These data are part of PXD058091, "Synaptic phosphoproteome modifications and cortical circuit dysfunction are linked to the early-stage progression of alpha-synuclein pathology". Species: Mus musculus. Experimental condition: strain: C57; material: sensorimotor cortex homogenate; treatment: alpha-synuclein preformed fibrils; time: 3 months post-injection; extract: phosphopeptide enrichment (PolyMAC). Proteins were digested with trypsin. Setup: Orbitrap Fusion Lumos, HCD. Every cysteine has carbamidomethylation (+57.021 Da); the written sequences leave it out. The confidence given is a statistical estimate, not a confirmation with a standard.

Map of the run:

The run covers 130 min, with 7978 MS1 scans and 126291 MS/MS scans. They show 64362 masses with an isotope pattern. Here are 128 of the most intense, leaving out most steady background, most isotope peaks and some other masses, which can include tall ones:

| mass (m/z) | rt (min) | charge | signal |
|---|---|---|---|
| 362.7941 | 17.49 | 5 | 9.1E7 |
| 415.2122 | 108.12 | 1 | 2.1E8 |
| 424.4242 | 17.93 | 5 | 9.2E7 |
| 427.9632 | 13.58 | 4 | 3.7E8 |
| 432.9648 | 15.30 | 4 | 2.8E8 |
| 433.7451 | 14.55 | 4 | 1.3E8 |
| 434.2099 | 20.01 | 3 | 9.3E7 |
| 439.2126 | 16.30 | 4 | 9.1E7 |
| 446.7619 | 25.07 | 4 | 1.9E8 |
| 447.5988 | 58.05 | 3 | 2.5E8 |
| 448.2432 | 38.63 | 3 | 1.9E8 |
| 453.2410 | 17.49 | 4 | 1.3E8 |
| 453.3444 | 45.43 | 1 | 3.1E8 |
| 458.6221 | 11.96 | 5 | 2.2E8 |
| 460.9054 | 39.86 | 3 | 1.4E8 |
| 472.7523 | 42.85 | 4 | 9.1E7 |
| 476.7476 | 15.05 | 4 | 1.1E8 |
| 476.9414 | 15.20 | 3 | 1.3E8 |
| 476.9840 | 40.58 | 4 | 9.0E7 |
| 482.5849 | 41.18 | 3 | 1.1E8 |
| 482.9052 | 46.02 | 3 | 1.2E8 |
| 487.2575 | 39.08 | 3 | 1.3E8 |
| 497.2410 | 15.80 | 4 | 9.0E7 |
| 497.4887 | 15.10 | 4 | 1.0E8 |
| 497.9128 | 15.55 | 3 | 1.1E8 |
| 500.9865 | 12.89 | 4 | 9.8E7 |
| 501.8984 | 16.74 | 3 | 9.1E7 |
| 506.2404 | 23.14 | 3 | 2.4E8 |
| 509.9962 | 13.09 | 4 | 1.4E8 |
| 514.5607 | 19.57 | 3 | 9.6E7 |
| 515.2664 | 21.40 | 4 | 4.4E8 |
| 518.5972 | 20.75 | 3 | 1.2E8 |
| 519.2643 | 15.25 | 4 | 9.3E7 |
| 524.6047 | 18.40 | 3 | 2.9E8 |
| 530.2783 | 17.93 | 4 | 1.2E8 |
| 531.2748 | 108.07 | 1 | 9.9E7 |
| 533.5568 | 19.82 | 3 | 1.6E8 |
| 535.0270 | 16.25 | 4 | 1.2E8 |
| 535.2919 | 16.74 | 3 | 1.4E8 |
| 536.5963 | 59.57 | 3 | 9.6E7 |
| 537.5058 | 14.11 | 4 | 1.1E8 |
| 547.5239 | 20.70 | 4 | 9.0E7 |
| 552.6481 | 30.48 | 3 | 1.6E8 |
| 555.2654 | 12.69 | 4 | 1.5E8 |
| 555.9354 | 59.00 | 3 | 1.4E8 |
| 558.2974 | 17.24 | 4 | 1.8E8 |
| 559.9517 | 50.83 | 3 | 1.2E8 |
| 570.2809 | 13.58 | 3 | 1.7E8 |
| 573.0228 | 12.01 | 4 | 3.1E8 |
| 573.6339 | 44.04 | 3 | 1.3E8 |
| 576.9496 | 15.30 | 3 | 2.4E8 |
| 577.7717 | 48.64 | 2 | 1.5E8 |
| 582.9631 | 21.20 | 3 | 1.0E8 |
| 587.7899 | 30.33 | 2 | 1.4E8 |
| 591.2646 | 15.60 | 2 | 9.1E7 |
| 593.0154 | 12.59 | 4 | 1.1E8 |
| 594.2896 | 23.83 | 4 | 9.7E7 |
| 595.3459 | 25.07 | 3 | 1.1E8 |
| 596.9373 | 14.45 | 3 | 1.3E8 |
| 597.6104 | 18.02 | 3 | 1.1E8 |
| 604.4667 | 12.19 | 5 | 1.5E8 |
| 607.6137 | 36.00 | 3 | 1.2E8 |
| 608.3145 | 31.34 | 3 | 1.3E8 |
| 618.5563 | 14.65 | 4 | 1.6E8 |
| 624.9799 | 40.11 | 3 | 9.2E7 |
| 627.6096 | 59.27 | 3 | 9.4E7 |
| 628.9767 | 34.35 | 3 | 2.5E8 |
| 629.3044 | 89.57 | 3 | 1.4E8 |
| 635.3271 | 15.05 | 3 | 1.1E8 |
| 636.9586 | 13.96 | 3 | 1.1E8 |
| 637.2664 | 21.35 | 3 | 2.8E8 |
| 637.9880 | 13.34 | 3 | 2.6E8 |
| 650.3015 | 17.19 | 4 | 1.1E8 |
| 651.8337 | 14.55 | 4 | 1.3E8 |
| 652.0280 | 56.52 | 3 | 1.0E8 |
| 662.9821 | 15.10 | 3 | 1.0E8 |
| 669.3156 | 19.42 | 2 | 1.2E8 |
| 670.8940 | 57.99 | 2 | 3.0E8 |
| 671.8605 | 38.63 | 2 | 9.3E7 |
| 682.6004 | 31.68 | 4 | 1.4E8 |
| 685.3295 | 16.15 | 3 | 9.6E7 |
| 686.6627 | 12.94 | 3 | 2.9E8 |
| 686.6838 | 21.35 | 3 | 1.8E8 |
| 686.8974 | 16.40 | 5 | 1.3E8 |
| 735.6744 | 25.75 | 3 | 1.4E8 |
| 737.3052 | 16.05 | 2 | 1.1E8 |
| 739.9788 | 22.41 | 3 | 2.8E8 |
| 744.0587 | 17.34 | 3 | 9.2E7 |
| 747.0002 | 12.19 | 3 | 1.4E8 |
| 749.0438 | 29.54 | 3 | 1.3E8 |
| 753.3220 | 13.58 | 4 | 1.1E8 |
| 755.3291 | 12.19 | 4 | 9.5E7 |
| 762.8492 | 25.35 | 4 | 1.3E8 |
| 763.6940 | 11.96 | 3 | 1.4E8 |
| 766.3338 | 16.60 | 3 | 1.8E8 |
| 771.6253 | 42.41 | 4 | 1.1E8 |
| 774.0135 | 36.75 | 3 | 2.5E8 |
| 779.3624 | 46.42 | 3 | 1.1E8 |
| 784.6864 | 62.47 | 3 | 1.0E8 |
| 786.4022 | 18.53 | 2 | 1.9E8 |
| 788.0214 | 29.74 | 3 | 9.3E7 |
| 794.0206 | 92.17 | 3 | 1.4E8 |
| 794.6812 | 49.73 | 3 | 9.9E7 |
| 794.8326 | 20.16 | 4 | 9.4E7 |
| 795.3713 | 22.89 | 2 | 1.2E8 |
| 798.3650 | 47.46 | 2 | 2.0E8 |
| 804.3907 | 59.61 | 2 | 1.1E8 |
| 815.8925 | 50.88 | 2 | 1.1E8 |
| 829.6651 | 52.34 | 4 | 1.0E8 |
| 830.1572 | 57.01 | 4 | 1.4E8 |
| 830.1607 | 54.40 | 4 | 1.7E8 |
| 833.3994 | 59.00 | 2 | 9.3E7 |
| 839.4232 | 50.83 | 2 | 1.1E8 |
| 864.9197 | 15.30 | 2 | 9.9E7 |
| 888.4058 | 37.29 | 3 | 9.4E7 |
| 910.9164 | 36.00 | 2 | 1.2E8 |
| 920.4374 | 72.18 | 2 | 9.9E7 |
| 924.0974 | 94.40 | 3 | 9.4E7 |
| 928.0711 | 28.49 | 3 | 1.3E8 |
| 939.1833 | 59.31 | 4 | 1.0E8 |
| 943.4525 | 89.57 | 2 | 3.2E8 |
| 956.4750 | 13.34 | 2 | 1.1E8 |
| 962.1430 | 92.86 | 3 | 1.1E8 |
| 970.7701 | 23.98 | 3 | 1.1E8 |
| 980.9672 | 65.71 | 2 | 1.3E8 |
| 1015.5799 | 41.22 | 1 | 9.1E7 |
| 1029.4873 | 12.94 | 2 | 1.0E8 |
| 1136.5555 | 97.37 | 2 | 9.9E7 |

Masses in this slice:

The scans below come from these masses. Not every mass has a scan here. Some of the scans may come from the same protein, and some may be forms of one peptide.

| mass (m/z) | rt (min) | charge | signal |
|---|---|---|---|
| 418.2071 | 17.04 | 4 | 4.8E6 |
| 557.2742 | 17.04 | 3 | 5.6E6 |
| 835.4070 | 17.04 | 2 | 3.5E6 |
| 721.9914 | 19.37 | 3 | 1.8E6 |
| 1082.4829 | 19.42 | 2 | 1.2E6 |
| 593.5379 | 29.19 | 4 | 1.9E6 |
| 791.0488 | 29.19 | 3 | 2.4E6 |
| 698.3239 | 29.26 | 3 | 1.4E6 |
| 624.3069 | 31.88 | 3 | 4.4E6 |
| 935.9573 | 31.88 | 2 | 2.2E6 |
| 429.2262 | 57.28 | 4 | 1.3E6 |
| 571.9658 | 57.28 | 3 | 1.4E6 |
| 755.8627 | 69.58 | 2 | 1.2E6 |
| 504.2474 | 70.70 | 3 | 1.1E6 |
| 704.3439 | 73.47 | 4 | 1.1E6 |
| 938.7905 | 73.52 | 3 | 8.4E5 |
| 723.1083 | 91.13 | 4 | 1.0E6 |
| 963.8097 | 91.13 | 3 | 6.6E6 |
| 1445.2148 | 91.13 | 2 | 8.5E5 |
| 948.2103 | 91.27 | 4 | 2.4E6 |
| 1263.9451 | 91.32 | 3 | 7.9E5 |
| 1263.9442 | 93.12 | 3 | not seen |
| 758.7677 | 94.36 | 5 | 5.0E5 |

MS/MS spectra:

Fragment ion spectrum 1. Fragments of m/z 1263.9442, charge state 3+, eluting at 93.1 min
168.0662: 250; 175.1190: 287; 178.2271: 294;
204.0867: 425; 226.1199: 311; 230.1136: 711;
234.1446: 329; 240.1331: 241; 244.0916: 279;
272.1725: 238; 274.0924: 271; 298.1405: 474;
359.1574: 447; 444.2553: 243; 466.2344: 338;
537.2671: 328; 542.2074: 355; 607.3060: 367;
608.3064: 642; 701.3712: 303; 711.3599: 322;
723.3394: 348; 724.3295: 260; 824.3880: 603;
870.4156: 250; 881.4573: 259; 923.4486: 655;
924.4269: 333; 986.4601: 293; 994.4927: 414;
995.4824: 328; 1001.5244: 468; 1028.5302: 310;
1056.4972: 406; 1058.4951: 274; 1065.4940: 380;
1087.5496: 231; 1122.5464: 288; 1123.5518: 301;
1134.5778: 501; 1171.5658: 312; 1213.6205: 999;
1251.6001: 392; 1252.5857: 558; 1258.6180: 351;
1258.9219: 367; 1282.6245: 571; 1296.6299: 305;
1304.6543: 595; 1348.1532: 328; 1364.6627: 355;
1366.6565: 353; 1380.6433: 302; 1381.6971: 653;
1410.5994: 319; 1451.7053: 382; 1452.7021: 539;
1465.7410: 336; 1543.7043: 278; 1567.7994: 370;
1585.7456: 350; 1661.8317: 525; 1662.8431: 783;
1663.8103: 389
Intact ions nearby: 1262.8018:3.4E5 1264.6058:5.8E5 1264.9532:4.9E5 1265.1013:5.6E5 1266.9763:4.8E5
Assigned peaks:
mz,ion
234.1446,y2+
466.2344,y4+
537.2671,y5+
608.3064,y6+
723.3394,y7+
824.3880,y8+
923.4486,y9+
994.4927,y10+
1122.5464,y11+
1251.6001,y12+
1364.6627,y13+
1451.7053,y14+
1661.8317,y16+
1410.5994,b12+
1056.4972,b18-NH3++
359.1574,int TDAA
1123.5518,y11+ isotope
1452.7021,y14+ isotope
1662.8431,y16+ isotope
Best candidate: EDQKGQEHTIDELKQDSFPISLEQAVTDAAMTSK
Confidence in the match: strong
Competing matches: -

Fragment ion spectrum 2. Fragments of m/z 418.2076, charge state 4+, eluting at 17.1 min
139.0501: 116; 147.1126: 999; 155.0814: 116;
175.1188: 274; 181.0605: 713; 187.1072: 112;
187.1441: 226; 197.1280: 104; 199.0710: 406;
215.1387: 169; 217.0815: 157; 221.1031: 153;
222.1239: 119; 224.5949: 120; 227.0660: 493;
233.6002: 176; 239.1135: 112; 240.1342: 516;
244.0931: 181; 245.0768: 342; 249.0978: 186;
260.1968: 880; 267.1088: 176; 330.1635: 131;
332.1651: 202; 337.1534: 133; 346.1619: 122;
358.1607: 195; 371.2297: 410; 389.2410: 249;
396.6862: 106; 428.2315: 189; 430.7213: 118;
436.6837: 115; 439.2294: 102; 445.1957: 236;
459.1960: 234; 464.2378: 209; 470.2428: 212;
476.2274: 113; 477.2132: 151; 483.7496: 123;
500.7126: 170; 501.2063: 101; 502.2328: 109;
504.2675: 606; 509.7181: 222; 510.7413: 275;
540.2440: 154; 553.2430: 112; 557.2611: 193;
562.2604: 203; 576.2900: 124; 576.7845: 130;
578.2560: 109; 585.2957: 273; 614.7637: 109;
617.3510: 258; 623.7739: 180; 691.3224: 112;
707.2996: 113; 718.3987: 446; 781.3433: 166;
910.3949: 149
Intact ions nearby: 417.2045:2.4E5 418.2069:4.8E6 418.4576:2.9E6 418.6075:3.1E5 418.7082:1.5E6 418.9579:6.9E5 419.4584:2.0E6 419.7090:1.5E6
Assigned peaks:
mz,ion
147.1126,y1+
260.1968,y2+
389.2410,y3+
504.2675,y4+
617.3510,y5+
718.3987,y6+
428.2315,y7++
585.2957,y10++
245.0768,b2+
371.2297,y3-H2O+
483.7496,y8-H2O++
576.2900,y10-H2O++
576.7845,y10-NH3++
227.0660,b2-H2O+
540.2440,b5-H2O+
217.0815,a2+
187.1441,int TI-CO
197.1280,int TI-H2O
215.1387,int TI
221.1031,int HT-H2O
239.1135,int HT
244.0931,int DQ
249.0978,int EH-H2O
267.1088,int EH
330.1635,int TID
358.1607,int IDE
Best candidate: EDQKGQEHTIDELK
Confidence in the match: very strong
Competing matches: -

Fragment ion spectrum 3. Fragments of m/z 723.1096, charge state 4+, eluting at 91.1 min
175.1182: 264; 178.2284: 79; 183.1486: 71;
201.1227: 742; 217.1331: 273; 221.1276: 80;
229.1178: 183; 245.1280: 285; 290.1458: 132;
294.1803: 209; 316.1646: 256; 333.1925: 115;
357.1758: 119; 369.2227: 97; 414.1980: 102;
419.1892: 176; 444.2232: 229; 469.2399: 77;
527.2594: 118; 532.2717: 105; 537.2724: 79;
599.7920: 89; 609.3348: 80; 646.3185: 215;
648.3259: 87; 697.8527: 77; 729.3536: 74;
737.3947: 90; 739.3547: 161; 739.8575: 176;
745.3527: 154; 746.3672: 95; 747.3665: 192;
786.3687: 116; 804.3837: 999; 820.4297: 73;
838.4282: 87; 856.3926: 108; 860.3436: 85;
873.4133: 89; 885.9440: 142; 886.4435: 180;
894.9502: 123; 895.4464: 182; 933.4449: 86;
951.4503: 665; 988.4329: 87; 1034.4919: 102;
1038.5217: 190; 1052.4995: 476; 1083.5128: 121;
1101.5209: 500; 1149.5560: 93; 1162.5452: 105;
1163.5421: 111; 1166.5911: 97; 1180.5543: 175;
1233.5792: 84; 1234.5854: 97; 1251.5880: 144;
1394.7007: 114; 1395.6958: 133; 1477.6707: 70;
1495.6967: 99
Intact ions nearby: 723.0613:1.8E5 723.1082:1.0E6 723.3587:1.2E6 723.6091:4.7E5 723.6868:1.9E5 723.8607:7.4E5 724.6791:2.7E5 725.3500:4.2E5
Assigned peaks:
mz,ion
175.1182,y1+
290.1458,y2+
419.1892,y3+
532.2717,y4+
646.3185,y5+
747.3665,y6+
804.3837,y7+
951.4503,y8+
1052.4995,y9+
1180.5543,y10+
1251.5880,y11+
1495.6967,y13+
894.9502,y16++
229.1178,b2+
357.1758,b3+
414.1980,b4+
860.3436,b8+
988.4329,b9+
1101.5209,b10+
599.7920,b11++
648.3259,b12++
1394.7007,b13+
697.8527,b13++
729.3536,y6-H2O+
786.3687,y7-H2O+
933.4449,y8-H2O+
1034.4919,y9-H2O+
1162.5452,y10-H2O+
1163.5421,y10-NH3+
1233.5792,y11-H2O+
739.3547,y13-H2O++
739.8575,y13-NH3++
885.9440,y16-H2O++
886.4435,y16-NH3++
1083.5128,b10-H2O+
201.1227,a2+
217.1331,int PF-CO
245.1280,int PF
294.1803,int PPV
316.1646,int PFA
444.2232,int PFAQ
609.3348,int PPVPFA
895.4464,y16++ isotope
1234.5854,y11-H2O+ isotope
1395.6958,b13+ isotope
Best candidate: DLQGMEGEKLPPVPFAQTFGTNLEDR
Confidence in the match: very strong
Competing matches: -

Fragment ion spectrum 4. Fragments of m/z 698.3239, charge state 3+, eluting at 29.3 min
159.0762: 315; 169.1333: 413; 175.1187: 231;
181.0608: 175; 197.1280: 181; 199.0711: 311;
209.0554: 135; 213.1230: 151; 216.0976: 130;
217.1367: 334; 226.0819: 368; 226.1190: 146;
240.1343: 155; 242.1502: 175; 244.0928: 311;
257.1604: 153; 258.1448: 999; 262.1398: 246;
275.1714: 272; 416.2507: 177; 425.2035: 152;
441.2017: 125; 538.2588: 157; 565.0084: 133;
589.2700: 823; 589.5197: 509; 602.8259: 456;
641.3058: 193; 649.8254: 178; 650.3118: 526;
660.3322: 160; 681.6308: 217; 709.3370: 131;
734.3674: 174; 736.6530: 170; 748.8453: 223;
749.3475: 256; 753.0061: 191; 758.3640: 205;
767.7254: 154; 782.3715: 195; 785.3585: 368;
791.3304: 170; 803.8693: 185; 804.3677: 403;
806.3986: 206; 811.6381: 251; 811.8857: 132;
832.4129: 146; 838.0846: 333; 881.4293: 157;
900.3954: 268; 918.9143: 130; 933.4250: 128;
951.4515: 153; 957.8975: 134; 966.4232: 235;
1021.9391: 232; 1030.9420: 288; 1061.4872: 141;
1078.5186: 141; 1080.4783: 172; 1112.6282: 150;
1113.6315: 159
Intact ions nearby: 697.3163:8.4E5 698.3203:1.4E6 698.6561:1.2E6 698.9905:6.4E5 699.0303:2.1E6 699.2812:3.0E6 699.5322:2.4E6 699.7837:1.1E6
Assigned peaks:
mz,ion
275.1714,y2+
734.3674,y6+
881.4293,y7+
159.0762,b2+
258.1448,b3+
257.1604,y2-H2O+
1078.5186,y9-H3PO4+
748.8453,y13-H3PO4++
240.1343,b3-H2O+
749.3475,y13-H3PO4++ isotope
Best candidate: TGVIQTSTEQS(ph)FSKEDQK
Confidence in the match: weak
Competing matches: TGVIQTS(ph)TEQSFSKEDQK, very weak; TGVIQT(ph)STEQSFSKEDQK, very weak; TGVIQTST(ph)EQSFSKEDQK, very weak
The doubt is over which residue is modified.

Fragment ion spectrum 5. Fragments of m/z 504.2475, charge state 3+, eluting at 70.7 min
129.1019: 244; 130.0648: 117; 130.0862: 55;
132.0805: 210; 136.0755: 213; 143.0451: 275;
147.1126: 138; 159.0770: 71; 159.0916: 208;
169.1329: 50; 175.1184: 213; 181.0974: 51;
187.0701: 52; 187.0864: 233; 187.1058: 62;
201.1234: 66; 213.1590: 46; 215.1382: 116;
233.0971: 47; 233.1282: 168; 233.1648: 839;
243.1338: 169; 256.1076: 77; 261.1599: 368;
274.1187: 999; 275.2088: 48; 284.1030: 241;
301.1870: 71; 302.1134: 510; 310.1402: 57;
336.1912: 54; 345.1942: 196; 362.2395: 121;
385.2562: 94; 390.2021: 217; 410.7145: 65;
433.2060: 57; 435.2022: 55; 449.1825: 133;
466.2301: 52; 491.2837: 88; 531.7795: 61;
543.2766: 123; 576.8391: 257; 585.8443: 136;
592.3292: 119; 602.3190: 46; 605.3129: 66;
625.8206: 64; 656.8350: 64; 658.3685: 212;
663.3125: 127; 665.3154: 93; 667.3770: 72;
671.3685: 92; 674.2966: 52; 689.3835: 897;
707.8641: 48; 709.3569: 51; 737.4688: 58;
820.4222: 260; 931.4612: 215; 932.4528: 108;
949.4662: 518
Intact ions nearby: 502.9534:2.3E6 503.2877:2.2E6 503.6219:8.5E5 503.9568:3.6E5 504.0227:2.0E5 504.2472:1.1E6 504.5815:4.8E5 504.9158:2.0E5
Assigned peaks:
mz,ion
147.1126,y1+
275.2088,y2+
362.2395,y3+
491.2837,y4+
592.3292,y5+
689.3835,y6+
345.1942,y6++
820.4222,y7+
410.7145,y7++
949.4662,y8+
531.7795,y9++
605.3129,y10++
302.1134,b2+
449.1825,b3+
129.1019,y1-H2O+
130.0862,y1-NH3+
671.3685,y6-H2O+
336.1912,y6-H2O++
931.4612,y8-H2O+
466.2301,y8-H2O++
284.1030,b2-H2O+
674.2966,b11-NH3++
274.1187,a2+
215.1382,int IE-CO
233.1648,int FI-CO
243.1338,int IE
261.1599,int FI
390.2021,int FIE
543.2766,int PTESK
159.0916,W immonium
Best candidate: DWFIEMPTESKK
Confidence in the match: very strong
Competing matches: -

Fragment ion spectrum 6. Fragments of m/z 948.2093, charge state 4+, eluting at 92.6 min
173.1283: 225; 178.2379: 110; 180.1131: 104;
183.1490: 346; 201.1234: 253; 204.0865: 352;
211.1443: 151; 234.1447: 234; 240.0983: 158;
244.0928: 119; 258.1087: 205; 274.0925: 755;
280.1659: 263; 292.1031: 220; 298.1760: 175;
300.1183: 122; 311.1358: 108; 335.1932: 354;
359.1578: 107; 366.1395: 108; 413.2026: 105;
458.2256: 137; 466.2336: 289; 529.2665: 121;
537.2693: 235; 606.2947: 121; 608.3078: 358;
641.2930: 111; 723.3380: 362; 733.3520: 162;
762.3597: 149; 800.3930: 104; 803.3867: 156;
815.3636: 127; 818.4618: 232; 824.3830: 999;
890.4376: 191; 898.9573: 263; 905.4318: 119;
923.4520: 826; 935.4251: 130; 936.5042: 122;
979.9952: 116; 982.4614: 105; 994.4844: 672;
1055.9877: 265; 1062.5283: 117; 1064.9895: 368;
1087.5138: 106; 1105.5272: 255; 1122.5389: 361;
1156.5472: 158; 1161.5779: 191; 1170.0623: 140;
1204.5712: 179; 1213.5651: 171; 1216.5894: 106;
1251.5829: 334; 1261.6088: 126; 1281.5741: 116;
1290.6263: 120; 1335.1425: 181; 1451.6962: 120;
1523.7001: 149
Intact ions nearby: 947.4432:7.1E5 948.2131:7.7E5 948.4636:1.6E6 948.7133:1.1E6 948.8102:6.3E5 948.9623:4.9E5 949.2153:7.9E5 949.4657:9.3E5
Same neutral mass as scan 1, in a different charge state. Recurring here: scan 1's y6+, y7+, y8+, y9+, y10+, y11+, y12+ and y14+.
Assigned peaks:
mz,ion
234.1447,y2+
335.1932,y3+
466.2336,y4+
537.2693,y5+
608.3078,y6+
723.3380,y7+
824.3830,y8+
923.4520,y9+
994.4844,y10+
1122.5389,y11+
1251.5829,y12+
1451.6962,y14+
815.3636,b7+
1281.5741,b11+
641.2930,b11++
1523.7001,b13+
762.3597,b13++
890.4376,b15++
1064.9895,b18++
1170.0623,b20++
1213.5651,b21++
905.4318,y9-H2O+
1105.5272,y11-NH3+
982.4614,b17-H2O++
1055.9877,b18-H2O++
1204.5712,b21-H2O++
1261.6088,b22-NH3++
173.1283,int IS-CO
183.1490,int PI-CO
201.1234,int IS
211.1443,int PI
240.0983,int QE-H2O
244.0928,int DQ
258.1087,int QE
280.1659,int PIS-H2O
298.1760,int PIS
359.1578,int TDAA
458.2256,int SLEQ
Best candidate: EDQKGQEHTIDELKQDSFPISLEQAVTDAAMTSK
Confidence in the match: very strong
Competing matches: -

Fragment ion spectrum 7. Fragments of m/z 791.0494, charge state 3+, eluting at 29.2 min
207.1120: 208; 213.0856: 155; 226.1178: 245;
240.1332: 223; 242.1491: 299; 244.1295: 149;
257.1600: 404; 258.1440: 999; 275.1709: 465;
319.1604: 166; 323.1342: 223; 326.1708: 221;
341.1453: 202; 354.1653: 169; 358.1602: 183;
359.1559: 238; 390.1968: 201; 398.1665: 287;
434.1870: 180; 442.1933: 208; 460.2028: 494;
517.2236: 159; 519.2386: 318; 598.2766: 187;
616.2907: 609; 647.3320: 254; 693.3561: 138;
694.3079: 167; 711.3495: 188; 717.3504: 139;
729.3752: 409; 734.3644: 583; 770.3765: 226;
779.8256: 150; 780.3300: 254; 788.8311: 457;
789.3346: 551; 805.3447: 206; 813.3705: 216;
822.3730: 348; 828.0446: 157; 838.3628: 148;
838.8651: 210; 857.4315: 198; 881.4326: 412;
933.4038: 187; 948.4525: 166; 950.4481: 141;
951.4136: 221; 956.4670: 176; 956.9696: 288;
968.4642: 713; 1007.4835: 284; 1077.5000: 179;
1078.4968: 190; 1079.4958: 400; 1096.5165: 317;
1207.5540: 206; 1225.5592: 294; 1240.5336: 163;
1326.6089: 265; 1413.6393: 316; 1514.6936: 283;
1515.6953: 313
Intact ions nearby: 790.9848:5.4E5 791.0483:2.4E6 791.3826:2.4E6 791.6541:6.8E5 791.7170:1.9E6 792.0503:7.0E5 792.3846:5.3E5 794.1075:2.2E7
Assigned peaks:
mz,ion
275.1709,y2+
390.1968,y3+
519.2386,y4+
647.3320,y5+
734.3644,y6+
881.4326,y7+
968.4642,y8+
1096.5165,y9+
1225.5592,y10+
1326.6089,y11+
1413.6393,y12+
1514.6936,y13+
956.4670,y17++
359.1559,b3+
460.2028,b4+
517.2236,b5+
616.2907,b6+
729.3752,b7+
857.4315,b8+
257.1600,y2-H2O+
258.1440,y2-NH3+
950.4481,y8-H2O+
1079.4958,y9-NH3+
1207.5540,y10-H2O+
813.3705,y14-NH3++
341.1453,b3-H2O+
442.1933,b4-H2O+
598.2766,b6-H2O+
242.1491,int IQ
244.1295,int DK
956.9696,y17++ isotope
1515.6953,y13+ isotope
Best candidate: DDKTGVIQTSTEQSFSKEDQK
Confidence in the match: very strong
Competing matches: -

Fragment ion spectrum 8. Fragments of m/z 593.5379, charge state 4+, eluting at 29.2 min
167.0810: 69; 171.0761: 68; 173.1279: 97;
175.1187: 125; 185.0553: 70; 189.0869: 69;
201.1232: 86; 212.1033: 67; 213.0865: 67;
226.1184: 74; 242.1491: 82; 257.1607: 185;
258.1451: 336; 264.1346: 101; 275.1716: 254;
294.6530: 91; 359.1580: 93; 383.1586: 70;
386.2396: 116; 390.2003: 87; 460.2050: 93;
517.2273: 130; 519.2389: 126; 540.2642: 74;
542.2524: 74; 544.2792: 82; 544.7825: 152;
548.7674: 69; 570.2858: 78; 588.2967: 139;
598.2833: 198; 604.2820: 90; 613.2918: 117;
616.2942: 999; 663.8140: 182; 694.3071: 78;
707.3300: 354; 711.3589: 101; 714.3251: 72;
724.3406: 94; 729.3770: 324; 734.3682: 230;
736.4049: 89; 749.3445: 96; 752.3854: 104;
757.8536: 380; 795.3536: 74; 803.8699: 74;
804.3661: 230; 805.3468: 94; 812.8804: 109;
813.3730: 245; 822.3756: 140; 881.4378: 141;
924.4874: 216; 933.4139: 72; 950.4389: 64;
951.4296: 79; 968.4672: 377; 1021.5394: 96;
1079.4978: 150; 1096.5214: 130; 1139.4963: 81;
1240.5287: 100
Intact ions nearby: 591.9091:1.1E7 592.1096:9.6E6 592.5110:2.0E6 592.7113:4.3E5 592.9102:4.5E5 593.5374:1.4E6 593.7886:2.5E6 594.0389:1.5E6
The same neutral mass as scan 7, in a different charge state and at about the same time. The peaks in common include scan 7's b7+, y2+, y3+, y4+, y6+, y7+, y8+ and y9+.
Assigned peaks:
mz,ion
275.1716,y2+
390.2003,y3+
519.2389,y4+
734.3682,y6+
881.4378,y7+
968.4672,y8+
1096.5214,y9+
548.7674,y9++
613.2918,y10++
663.8140,y11++
707.3300,y12++
757.8536,y13++
359.1580,b3+
460.2050,b4+
517.2273,b5+
616.2942,b6+
729.3770,b7+
257.1607,y2-H2O+
258.1451,y2-NH3+
1079.4978,y9-NH3+
604.2820,y10-H2O++
749.3445,y13-NH3++
812.8804,y14-H2O++
813.3730,y14-NH3++
171.0761,b3-H2O++
598.2833,b6-H2O+
588.2967,a6+
189.0869,int TS
242.1491,int IQ
386.2396,int KTGV
Best candidate: DDKTGVIQTSTEQSFSKEDQK
Confidence in the match: very strong
Competing matches: -

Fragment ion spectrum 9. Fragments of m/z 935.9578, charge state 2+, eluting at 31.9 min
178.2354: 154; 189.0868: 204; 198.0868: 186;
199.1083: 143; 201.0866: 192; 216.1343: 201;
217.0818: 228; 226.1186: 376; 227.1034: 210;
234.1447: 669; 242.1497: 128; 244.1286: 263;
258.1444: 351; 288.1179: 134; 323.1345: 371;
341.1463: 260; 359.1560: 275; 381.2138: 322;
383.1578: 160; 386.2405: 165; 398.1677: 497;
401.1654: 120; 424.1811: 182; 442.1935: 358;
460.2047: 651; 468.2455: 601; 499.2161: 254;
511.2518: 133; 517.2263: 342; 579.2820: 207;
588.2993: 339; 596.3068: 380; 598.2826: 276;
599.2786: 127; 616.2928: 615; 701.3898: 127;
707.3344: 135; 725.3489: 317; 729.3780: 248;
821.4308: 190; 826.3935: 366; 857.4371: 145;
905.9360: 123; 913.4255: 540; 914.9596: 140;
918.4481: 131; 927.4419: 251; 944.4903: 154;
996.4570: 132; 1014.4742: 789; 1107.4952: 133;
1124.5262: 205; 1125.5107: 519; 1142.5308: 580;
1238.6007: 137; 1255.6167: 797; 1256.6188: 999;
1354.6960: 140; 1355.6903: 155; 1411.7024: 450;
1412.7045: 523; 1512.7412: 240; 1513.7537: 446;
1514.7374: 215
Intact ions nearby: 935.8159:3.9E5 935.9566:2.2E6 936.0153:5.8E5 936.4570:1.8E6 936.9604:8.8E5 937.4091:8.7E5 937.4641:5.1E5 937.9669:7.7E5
Against scan 8, this peptide measures about 500.22 Da lighter. Recurring here: scan 8's b3+, b4+, b5+, b6+ and b7+. Shifted by that mass: scan 8's y6+ to 234.1447 (y2+ here), y7+ to 381.2138 (y3+ here), y8+ to 468.2455 (y4+ here), y9+ to 596.3068 (y5+ here).
Assigned peaks:
mz,ion
234.1447,y2+
381.2138,y3+
468.2455,y4+
596.3068,y5+
725.3489,y6+
826.3935,y7+
913.4255,y8+
1014.4742,y9+
1142.5308,y10+
1255.6167,y11+
1354.6960,y12+
1411.7024,y13+
1512.7412,y14+
359.1560,b3+
460.2047,b4+
517.2263,b5+
616.2928,b6+
729.3780,b7+
857.4371,b8+
216.1343,y2-H2O+
579.2820,y5-NH3+
707.3344,y6-H2O+
996.4570,y9-H2O+
1124.5262,y10-H2O+
1125.5107,y10-NH3+
1238.6007,y11-NH3+
341.1463,b3-H2O+
442.1935,b4-H2O+
499.2161,b5-H2O+
598.2826,b6-H2O+
588.2993,a6+
927.4419,p-NH3++
189.0868,int TS
242.1497,int IQ
244.1286,int DK
258.1444,int TGV
386.2405,int KTGV
1256.6188,y11+ isotope
1355.6903,y12+ isotope
1412.7045,y13+ isotope
Best candidate: DDKTGVIQTSTEQSFSK
Confidence in the match: very strong
Competing matches: -

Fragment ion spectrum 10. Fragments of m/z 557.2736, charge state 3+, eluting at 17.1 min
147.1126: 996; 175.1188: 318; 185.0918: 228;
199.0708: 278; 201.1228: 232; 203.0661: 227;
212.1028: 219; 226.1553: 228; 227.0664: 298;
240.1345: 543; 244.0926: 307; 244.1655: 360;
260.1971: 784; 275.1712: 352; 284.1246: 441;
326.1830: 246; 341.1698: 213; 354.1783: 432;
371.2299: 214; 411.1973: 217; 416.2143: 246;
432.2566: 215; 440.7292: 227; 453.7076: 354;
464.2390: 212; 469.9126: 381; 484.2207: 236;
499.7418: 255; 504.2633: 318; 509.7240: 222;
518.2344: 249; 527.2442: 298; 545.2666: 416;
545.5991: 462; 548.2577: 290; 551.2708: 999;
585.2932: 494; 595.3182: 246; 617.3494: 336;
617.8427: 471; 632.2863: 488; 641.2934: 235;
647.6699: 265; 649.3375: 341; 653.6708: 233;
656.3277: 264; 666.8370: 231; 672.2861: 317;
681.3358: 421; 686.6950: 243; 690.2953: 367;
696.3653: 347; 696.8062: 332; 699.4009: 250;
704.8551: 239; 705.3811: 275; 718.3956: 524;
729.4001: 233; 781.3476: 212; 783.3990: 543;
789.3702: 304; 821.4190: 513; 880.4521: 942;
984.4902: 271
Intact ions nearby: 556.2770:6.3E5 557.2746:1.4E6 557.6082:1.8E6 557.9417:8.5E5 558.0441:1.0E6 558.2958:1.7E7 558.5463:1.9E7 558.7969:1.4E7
The same neutral mass as scan 2, in a different charge state and at about the same time. Recurring here: that scan's y1+, y2+, y4+, y5+, y6+ and y10++.
Assigned peaks:
mz,ion
147.1126,y1+
260.1971,y2+
504.2633,y4+
617.3494,y5+
718.3956,y6+
984.4902,y8+
585.2932,y10++
649.3375,y11++
641.2934,b11++
371.2299,y3-H2O+
704.8551,y12-NH3++
227.0664,b2-H2O+
518.2344,b9-H2O++
632.2863,b11-H2O++
696.8062,b12-H2O++
551.2708,p-H2O+++
Best candidate: EDQKGQEHTIDELK
Confidence in the match: very strong
Competing matches: -
Likely also present: EHHAGSAVPSTYAVSR/3 at m/z 556.94, with y1+ 175.1188, y4+ 432.2566, y5+ 595.3182, b7+ 690.2953, y6+ 696.3653, y7+ 783.3990, y8+ 880.4521

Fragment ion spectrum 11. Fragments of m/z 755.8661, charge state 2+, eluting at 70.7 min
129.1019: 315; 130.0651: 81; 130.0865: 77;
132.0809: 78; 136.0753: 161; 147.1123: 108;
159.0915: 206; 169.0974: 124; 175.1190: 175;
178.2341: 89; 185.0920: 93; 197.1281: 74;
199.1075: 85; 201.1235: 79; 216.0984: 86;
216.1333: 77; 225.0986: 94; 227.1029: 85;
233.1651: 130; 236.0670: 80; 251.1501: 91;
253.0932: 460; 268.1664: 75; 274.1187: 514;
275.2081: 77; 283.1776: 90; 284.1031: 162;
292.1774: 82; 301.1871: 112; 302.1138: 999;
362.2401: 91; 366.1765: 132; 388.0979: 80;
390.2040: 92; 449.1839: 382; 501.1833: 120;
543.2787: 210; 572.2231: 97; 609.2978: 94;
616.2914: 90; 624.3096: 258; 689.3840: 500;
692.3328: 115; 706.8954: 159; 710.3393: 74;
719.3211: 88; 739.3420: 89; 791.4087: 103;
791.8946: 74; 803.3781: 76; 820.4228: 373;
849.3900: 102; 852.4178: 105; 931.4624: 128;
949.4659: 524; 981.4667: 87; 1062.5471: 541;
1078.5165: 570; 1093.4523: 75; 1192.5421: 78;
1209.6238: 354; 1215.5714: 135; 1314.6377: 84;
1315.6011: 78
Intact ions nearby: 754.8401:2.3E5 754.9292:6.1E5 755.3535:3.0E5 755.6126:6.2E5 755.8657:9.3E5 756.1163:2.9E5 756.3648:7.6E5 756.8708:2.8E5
The same neutral mass as scan 5, in a different charge state and at about the same time. Shared peaks include scan 5's b2+, b3+, y1+, y2+, y3+, y6+, y7+ and y8+.
Assigned peaks:
mz,ion
147.1123,y1+
275.2081,y2+
362.2401,y3+
689.3840,y6+
820.4228,y7+
949.4659,y8+
1062.5471,y9+
1209.6238,y10+
302.1138,b2+
449.1839,b3+
129.1019,y1-H2O+
130.0865,y1-NH3+
931.4624,y8-H2O+
284.1031,b2-H2O+
274.1187,a2+
199.1075,int PT
216.1333,int SK
390.2040,int FIE
543.2787,int PTESK
159.0915,W immonium
Best candidate: DWFIEMPTESKK
Confidence in the match: very strong
Competing matches: -

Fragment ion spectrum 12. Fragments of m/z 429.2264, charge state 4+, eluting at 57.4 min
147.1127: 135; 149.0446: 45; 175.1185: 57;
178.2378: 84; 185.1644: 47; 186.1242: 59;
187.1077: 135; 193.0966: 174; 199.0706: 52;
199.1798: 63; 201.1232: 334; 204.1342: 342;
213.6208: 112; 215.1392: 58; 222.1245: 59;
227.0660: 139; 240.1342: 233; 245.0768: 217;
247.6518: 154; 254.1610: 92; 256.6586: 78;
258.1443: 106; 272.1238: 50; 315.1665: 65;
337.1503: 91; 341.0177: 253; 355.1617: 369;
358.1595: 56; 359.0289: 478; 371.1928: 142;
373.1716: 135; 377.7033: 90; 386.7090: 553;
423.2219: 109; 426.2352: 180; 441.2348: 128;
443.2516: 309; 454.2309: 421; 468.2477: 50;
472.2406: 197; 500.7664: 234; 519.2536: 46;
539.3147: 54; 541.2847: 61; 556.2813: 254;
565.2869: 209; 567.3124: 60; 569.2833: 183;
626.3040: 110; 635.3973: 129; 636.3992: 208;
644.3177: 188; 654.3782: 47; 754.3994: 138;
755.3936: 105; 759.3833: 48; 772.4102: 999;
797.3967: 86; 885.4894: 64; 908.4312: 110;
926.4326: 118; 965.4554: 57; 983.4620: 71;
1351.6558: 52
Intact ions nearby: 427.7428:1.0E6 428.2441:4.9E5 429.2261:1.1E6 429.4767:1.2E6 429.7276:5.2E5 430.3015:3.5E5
Assigned peaks:
mz,ion
147.1127,y1+
204.1342,y2+
519.2536,y4+
772.4102,y6+
386.7090,y6++
885.4894,y7+
443.2516,y7++
500.7664,y8++
565.2869,y9++
258.1443,b2+
373.1716,b3+
472.2406,b4+
186.1242,y2-H2O+
187.1077,y2-NH3+
315.1665,y3-H2O+
754.3994,y6-H2O+
377.7033,y6-H2O++
556.2813,y9-H2O++
240.1342,b2-H2O+
355.1617,b3-H2O+
454.2309,b4-H2O+
567.3124,b5-H2O+
227.0660,int ED-H2O
245.0768,int ED
254.1610,int PR
358.1595,int LED
569.2833,int PRWE
626.3040,int PRWEG
Best candidate: EKDVLEDIPRWEGK
Confidence in the match: very strong
Competing matches: -

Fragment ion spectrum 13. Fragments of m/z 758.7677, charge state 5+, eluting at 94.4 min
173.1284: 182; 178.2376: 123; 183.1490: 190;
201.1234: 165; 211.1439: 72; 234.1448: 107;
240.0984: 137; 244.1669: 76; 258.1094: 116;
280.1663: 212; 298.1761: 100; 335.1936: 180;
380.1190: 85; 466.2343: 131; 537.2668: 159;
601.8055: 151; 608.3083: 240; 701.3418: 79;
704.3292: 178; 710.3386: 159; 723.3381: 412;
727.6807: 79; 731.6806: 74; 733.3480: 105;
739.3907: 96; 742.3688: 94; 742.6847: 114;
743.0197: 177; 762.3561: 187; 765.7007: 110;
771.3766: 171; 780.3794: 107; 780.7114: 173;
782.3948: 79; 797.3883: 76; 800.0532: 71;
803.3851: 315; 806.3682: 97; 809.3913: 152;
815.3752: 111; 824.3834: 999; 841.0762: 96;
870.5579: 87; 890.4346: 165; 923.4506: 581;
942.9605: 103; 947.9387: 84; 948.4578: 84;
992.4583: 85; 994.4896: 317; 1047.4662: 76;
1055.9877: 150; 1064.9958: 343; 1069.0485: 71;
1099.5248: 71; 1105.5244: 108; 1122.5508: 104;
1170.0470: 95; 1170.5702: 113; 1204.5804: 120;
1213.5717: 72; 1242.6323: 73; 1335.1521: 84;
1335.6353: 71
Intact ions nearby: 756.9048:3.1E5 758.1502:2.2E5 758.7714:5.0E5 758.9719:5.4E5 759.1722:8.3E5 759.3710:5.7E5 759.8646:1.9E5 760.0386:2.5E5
The same neutral mass as scan 6, in a different charge state, but 2 min later. Shared peaks include that scan's y4+, y5+, y6+, y7+, y8+, y9+, y10+ and y11+.
Assigned peaks:
mz,ion
234.1448,y2+
335.1936,y3+
466.2343,y4+
537.2668,y5+
608.3083,y6+
723.3381,y7+
824.3834,y8+
923.4506,y9+
994.4896,y10+
1122.5508,y11+
762.3561,b13++
890.4346,b15++
947.9387,b16++
1064.9958,b18++
710.3386,b18+++
742.6847,b19+++
1170.0470,b20++
780.3794,b20+++
1213.5717,b21++
809.3913,b21+++
806.3682,y8-H2O+
1105.5244,y11-NH3+
1055.9877,b18-H2O++
1204.5804,b21-H2O++
173.1284,int IS-CO
183.1490,int PI-CO
201.1234,int IS
211.1439,int PI
240.0984,int QE-H2O
258.1094,int QE
280.1663,int PIS-H2O
298.1761,int PIS
743.0197,b19+++ isotope
780.7114,b20+++ isotope
Best candidate: EDQKGQEHTIDELKQDSFPISLEQAVTDAAMTSK
Confidence in the match: very strong
Competing matches: -

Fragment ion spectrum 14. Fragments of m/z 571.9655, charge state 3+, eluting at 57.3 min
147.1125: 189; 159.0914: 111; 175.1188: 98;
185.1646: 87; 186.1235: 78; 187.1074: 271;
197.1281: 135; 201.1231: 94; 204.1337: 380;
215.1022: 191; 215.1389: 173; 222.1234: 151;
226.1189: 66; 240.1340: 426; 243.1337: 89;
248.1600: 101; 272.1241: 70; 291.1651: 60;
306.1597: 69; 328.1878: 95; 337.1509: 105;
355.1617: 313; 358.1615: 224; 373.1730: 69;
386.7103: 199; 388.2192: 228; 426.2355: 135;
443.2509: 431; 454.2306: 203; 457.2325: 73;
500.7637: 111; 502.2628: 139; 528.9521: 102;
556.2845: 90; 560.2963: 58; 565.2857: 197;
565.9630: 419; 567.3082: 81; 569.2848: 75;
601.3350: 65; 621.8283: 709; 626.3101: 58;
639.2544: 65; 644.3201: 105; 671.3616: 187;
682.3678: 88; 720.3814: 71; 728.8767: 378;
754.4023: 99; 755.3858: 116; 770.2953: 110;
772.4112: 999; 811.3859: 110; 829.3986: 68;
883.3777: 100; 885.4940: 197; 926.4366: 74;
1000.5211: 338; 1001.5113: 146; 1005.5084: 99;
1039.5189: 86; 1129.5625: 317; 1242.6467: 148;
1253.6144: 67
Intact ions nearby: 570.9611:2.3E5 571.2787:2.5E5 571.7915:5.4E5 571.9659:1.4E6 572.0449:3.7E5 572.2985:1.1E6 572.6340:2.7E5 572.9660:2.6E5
Same neutral mass as scan 12, at another charge and at about the same time. Shared peaks include that scan's y1+, y2+, y6+, y6++, y7+, y7++, y8++ and y9++.
Assigned peaks:
mz,ion
147.1125,y1+
204.1337,y2+
772.4112,y6+
386.7103,y6++
885.4940,y7+
443.2509,y7++
1000.5211,y8+
500.7637,y8++
1129.5625,y9+
565.2857,y9++
1242.6467,y10+
621.8283,y10++
671.3616,y11++
728.8767,y12++
528.9521,y13+++
373.1730,b3+
829.3986,b7+
186.1235,y2-H2O+
187.1074,y2-NH3+
754.4023,y6-H2O+
755.3858,y6-NH3+
556.2845,y9-H2O++
240.1340,b2-H2O+
355.1617,b3-H2O+
454.2306,b4-H2O+
567.3082,b5-H2O+
811.3859,b7-H2O+
565.9630,p-H2O+++
215.1022,int DV
215.1389,int LE-CO
243.1337,int LE
328.1878,int DVL
358.1615,int LED
457.2325,int DVLE
569.2848,int PRWE
159.0914,W immonium
Best candidate: EKDVLEDIPRWEGK
Confidence in the match: very strong
Competing matches: -
Likely also present: WFKDGQELHPLETTVNPSGK/4 at m/z 571.54, with y3+ 291.1651, y4+ 388.2192, y5+ 502.2628, y6+ 601.3350

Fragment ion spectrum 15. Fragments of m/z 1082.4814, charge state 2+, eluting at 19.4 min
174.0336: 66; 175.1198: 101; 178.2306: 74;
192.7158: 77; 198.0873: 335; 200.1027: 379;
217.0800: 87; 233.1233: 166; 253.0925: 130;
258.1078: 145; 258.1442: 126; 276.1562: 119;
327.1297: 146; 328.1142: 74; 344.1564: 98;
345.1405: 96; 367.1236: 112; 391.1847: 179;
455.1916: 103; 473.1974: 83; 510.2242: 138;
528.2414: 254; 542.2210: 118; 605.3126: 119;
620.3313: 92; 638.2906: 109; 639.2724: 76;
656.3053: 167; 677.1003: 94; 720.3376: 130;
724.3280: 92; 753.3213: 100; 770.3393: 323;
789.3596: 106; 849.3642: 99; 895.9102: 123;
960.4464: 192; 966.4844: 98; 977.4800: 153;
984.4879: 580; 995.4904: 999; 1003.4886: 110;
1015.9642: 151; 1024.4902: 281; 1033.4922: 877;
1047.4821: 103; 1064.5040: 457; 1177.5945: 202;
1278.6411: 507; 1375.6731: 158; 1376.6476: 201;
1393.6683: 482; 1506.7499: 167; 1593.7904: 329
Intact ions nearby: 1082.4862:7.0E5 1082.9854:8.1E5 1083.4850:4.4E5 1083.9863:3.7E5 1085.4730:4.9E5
Assigned peaks:
mz,ion
276.1562,y2+
391.1847,y3+
528.2414,y4+
656.3053,y5+
770.3393,y6+
995.4904,y8+
638.2906,y10++
1376.6476,y11+
344.1564,b4+
473.1974,b5+
258.1442,y2-H2O+
510.2242,y4-H2O+
639.2724,y5-NH3+
753.3213,y6-NH3+
977.4800,y8-H2O+
1064.5040,y9-H3PO4+
1177.5945,y10-H3PO4+
1278.6411,y11-H3PO4+
1393.6683,y12-H3PO4+
1506.7499,y13-H3PO4+
1593.7904,y14-H3PO4+
198.0873,b3-H2O+
327.1297,b4-NH3+
455.1916,b5-H2O+
542.2210,b6-H2O+
895.9102,b17-H3PO4++
960.4464,b18-H3PO4++
1033.4922,p-H3PO4++
200.1027,int AQ
217.0800,int ES
253.0925,int HD
258.1078,int QE
345.1405,int QES
605.3126,int PKNQH
720.3376,int PKNQHD
Best candidate: GSAQESLDTIS(ph)PKNQHDEK
Confidence in the match: very strong
Competing matches: -

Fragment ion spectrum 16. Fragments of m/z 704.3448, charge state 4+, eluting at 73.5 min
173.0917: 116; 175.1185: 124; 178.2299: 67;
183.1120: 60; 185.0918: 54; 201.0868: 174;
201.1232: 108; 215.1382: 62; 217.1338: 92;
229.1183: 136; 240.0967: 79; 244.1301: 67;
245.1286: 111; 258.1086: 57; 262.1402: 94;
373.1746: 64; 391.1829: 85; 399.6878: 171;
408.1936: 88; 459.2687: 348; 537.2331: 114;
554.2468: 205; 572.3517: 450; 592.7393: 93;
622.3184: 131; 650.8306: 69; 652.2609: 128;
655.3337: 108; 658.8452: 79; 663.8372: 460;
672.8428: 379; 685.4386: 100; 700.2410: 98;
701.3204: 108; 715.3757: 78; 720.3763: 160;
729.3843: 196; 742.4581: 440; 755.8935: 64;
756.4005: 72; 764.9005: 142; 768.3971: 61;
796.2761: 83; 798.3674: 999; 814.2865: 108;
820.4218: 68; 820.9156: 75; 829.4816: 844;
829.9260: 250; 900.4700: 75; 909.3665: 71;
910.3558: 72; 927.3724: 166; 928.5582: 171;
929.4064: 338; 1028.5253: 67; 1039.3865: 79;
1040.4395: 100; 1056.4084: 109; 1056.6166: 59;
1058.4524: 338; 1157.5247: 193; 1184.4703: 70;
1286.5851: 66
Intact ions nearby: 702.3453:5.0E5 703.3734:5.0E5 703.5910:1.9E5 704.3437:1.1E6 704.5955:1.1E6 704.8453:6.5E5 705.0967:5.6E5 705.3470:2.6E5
Assigned peaks:
mz,ion
262.1402,y2+
391.1829,y3+
554.2468,y4+
701.3204,y5+
798.3674,y6+
399.6878,y6++
929.4064,y7+
1058.4524,y8+
1157.5247,y9+
173.0917,b2+
622.3184,b13++
672.8428,b14++
729.3843,b15++
764.9005,b16++
244.1301,y2-H2O+
373.1746,y3-H2O+
1040.4395,y8-H2O+
663.8372,b14-H2O++
720.3763,b15-H2O++
755.8935,b16-H2O++
820.4218,b17-H2O++
820.9156,b17-NH3++
201.0868,int AE
201.1232,int EV-CO
215.1382,int TI
217.1338,int PF-CO
229.1183,int EV
240.0967,int EGA-H2O
245.1286,int PF
258.1086,int EGA
408.1936,int PFY
537.2331,int PFYE
652.2609,int PFYED
756.4005,b16-H2O++ isotope
Best candidate: TADKNKLEGAGSATIAEVEMPFYEDK
Confidence in the match: very strong
Competing matches: -

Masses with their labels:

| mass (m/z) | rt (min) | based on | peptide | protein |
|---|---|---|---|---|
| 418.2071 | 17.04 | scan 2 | EDQKGQEHTIDELK | Map2 |
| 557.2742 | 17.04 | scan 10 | EDQKGQEHTIDELK | Map2 |
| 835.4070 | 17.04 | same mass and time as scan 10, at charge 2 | EDQKGQEHTIDELK | Map2 |
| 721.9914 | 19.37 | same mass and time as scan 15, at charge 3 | GSAQESLDTIS(ph)PKNQHDEK | Map2 |
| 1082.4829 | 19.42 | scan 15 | GSAQESLDTIS(ph)PKNQHDEK | Map2 |
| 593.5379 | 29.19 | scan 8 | DDKTGVIQTSTEQSFSKEDQK | Map2 |
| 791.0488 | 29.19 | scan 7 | DDKTGVIQTSTEQSFSKEDQK | Map2 |
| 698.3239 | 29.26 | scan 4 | TGVIQTSTEQS(ph)FSKEDQK (site uncertain) | Map2 |
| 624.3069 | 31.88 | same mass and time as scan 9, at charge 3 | DDKTGVIQTSTEQSFSK | Map2 |
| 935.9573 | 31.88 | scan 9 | DDKTGVIQTSTEQSFSK | Map2 |
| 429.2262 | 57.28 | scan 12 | EKDVLEDIPRWEGK | Map2 |
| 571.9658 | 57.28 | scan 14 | EKDVLEDIPRWEGK | Map2 |
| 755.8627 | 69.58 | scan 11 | DWFIEMPTESKK | Map2 |
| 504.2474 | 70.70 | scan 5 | DWFIEMPTESKK | Map2 |
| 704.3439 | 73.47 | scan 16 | TADKNKLEGAGSATIAEVEMPFYEDK | Map2 |
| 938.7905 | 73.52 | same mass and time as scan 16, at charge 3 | TADKNKLEGAGSATIAEVEMPFYEDK | Map2 |
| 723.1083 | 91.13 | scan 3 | DLQGMEGEKLPPVPFAQTFGTNLEDR | Map2 |
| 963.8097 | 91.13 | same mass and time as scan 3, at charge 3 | DLQGMEGEKLPPVPFAQTFGTNLEDR | Map2 |
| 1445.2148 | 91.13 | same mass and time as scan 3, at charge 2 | DLQGMEGEKLPPVPFAQTFGTNLEDR | Map2 |
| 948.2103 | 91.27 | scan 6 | EDQKGQEHTIDELKQDSFPISLEQAVTDAAMTSK | Map2 |
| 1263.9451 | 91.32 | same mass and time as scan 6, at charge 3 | EDQKGQEHTIDELKQDSFPISLEQAVTDAAMTSK | Map2 |
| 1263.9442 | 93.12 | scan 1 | EDQKGQEHTIDELKQDSFPISLEQAVTDAAMTSK | Map2 |
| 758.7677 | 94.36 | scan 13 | EDQKGQEHTIDELKQDSFPISLEQAVTDAAMTSK | Map2 |

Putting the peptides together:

- Scans 1, 2, 3, 4, 5, 6, 7, 8, 9, 10, 11, 12, 13, 14, 15 and 16: 10 peptides of Microtubule-associated protein 2 (Map2, P20357). These scans cover residues 210-235, 262-273, 292-305, 463-513, 539-564 and 598-616 of its 1828 residues.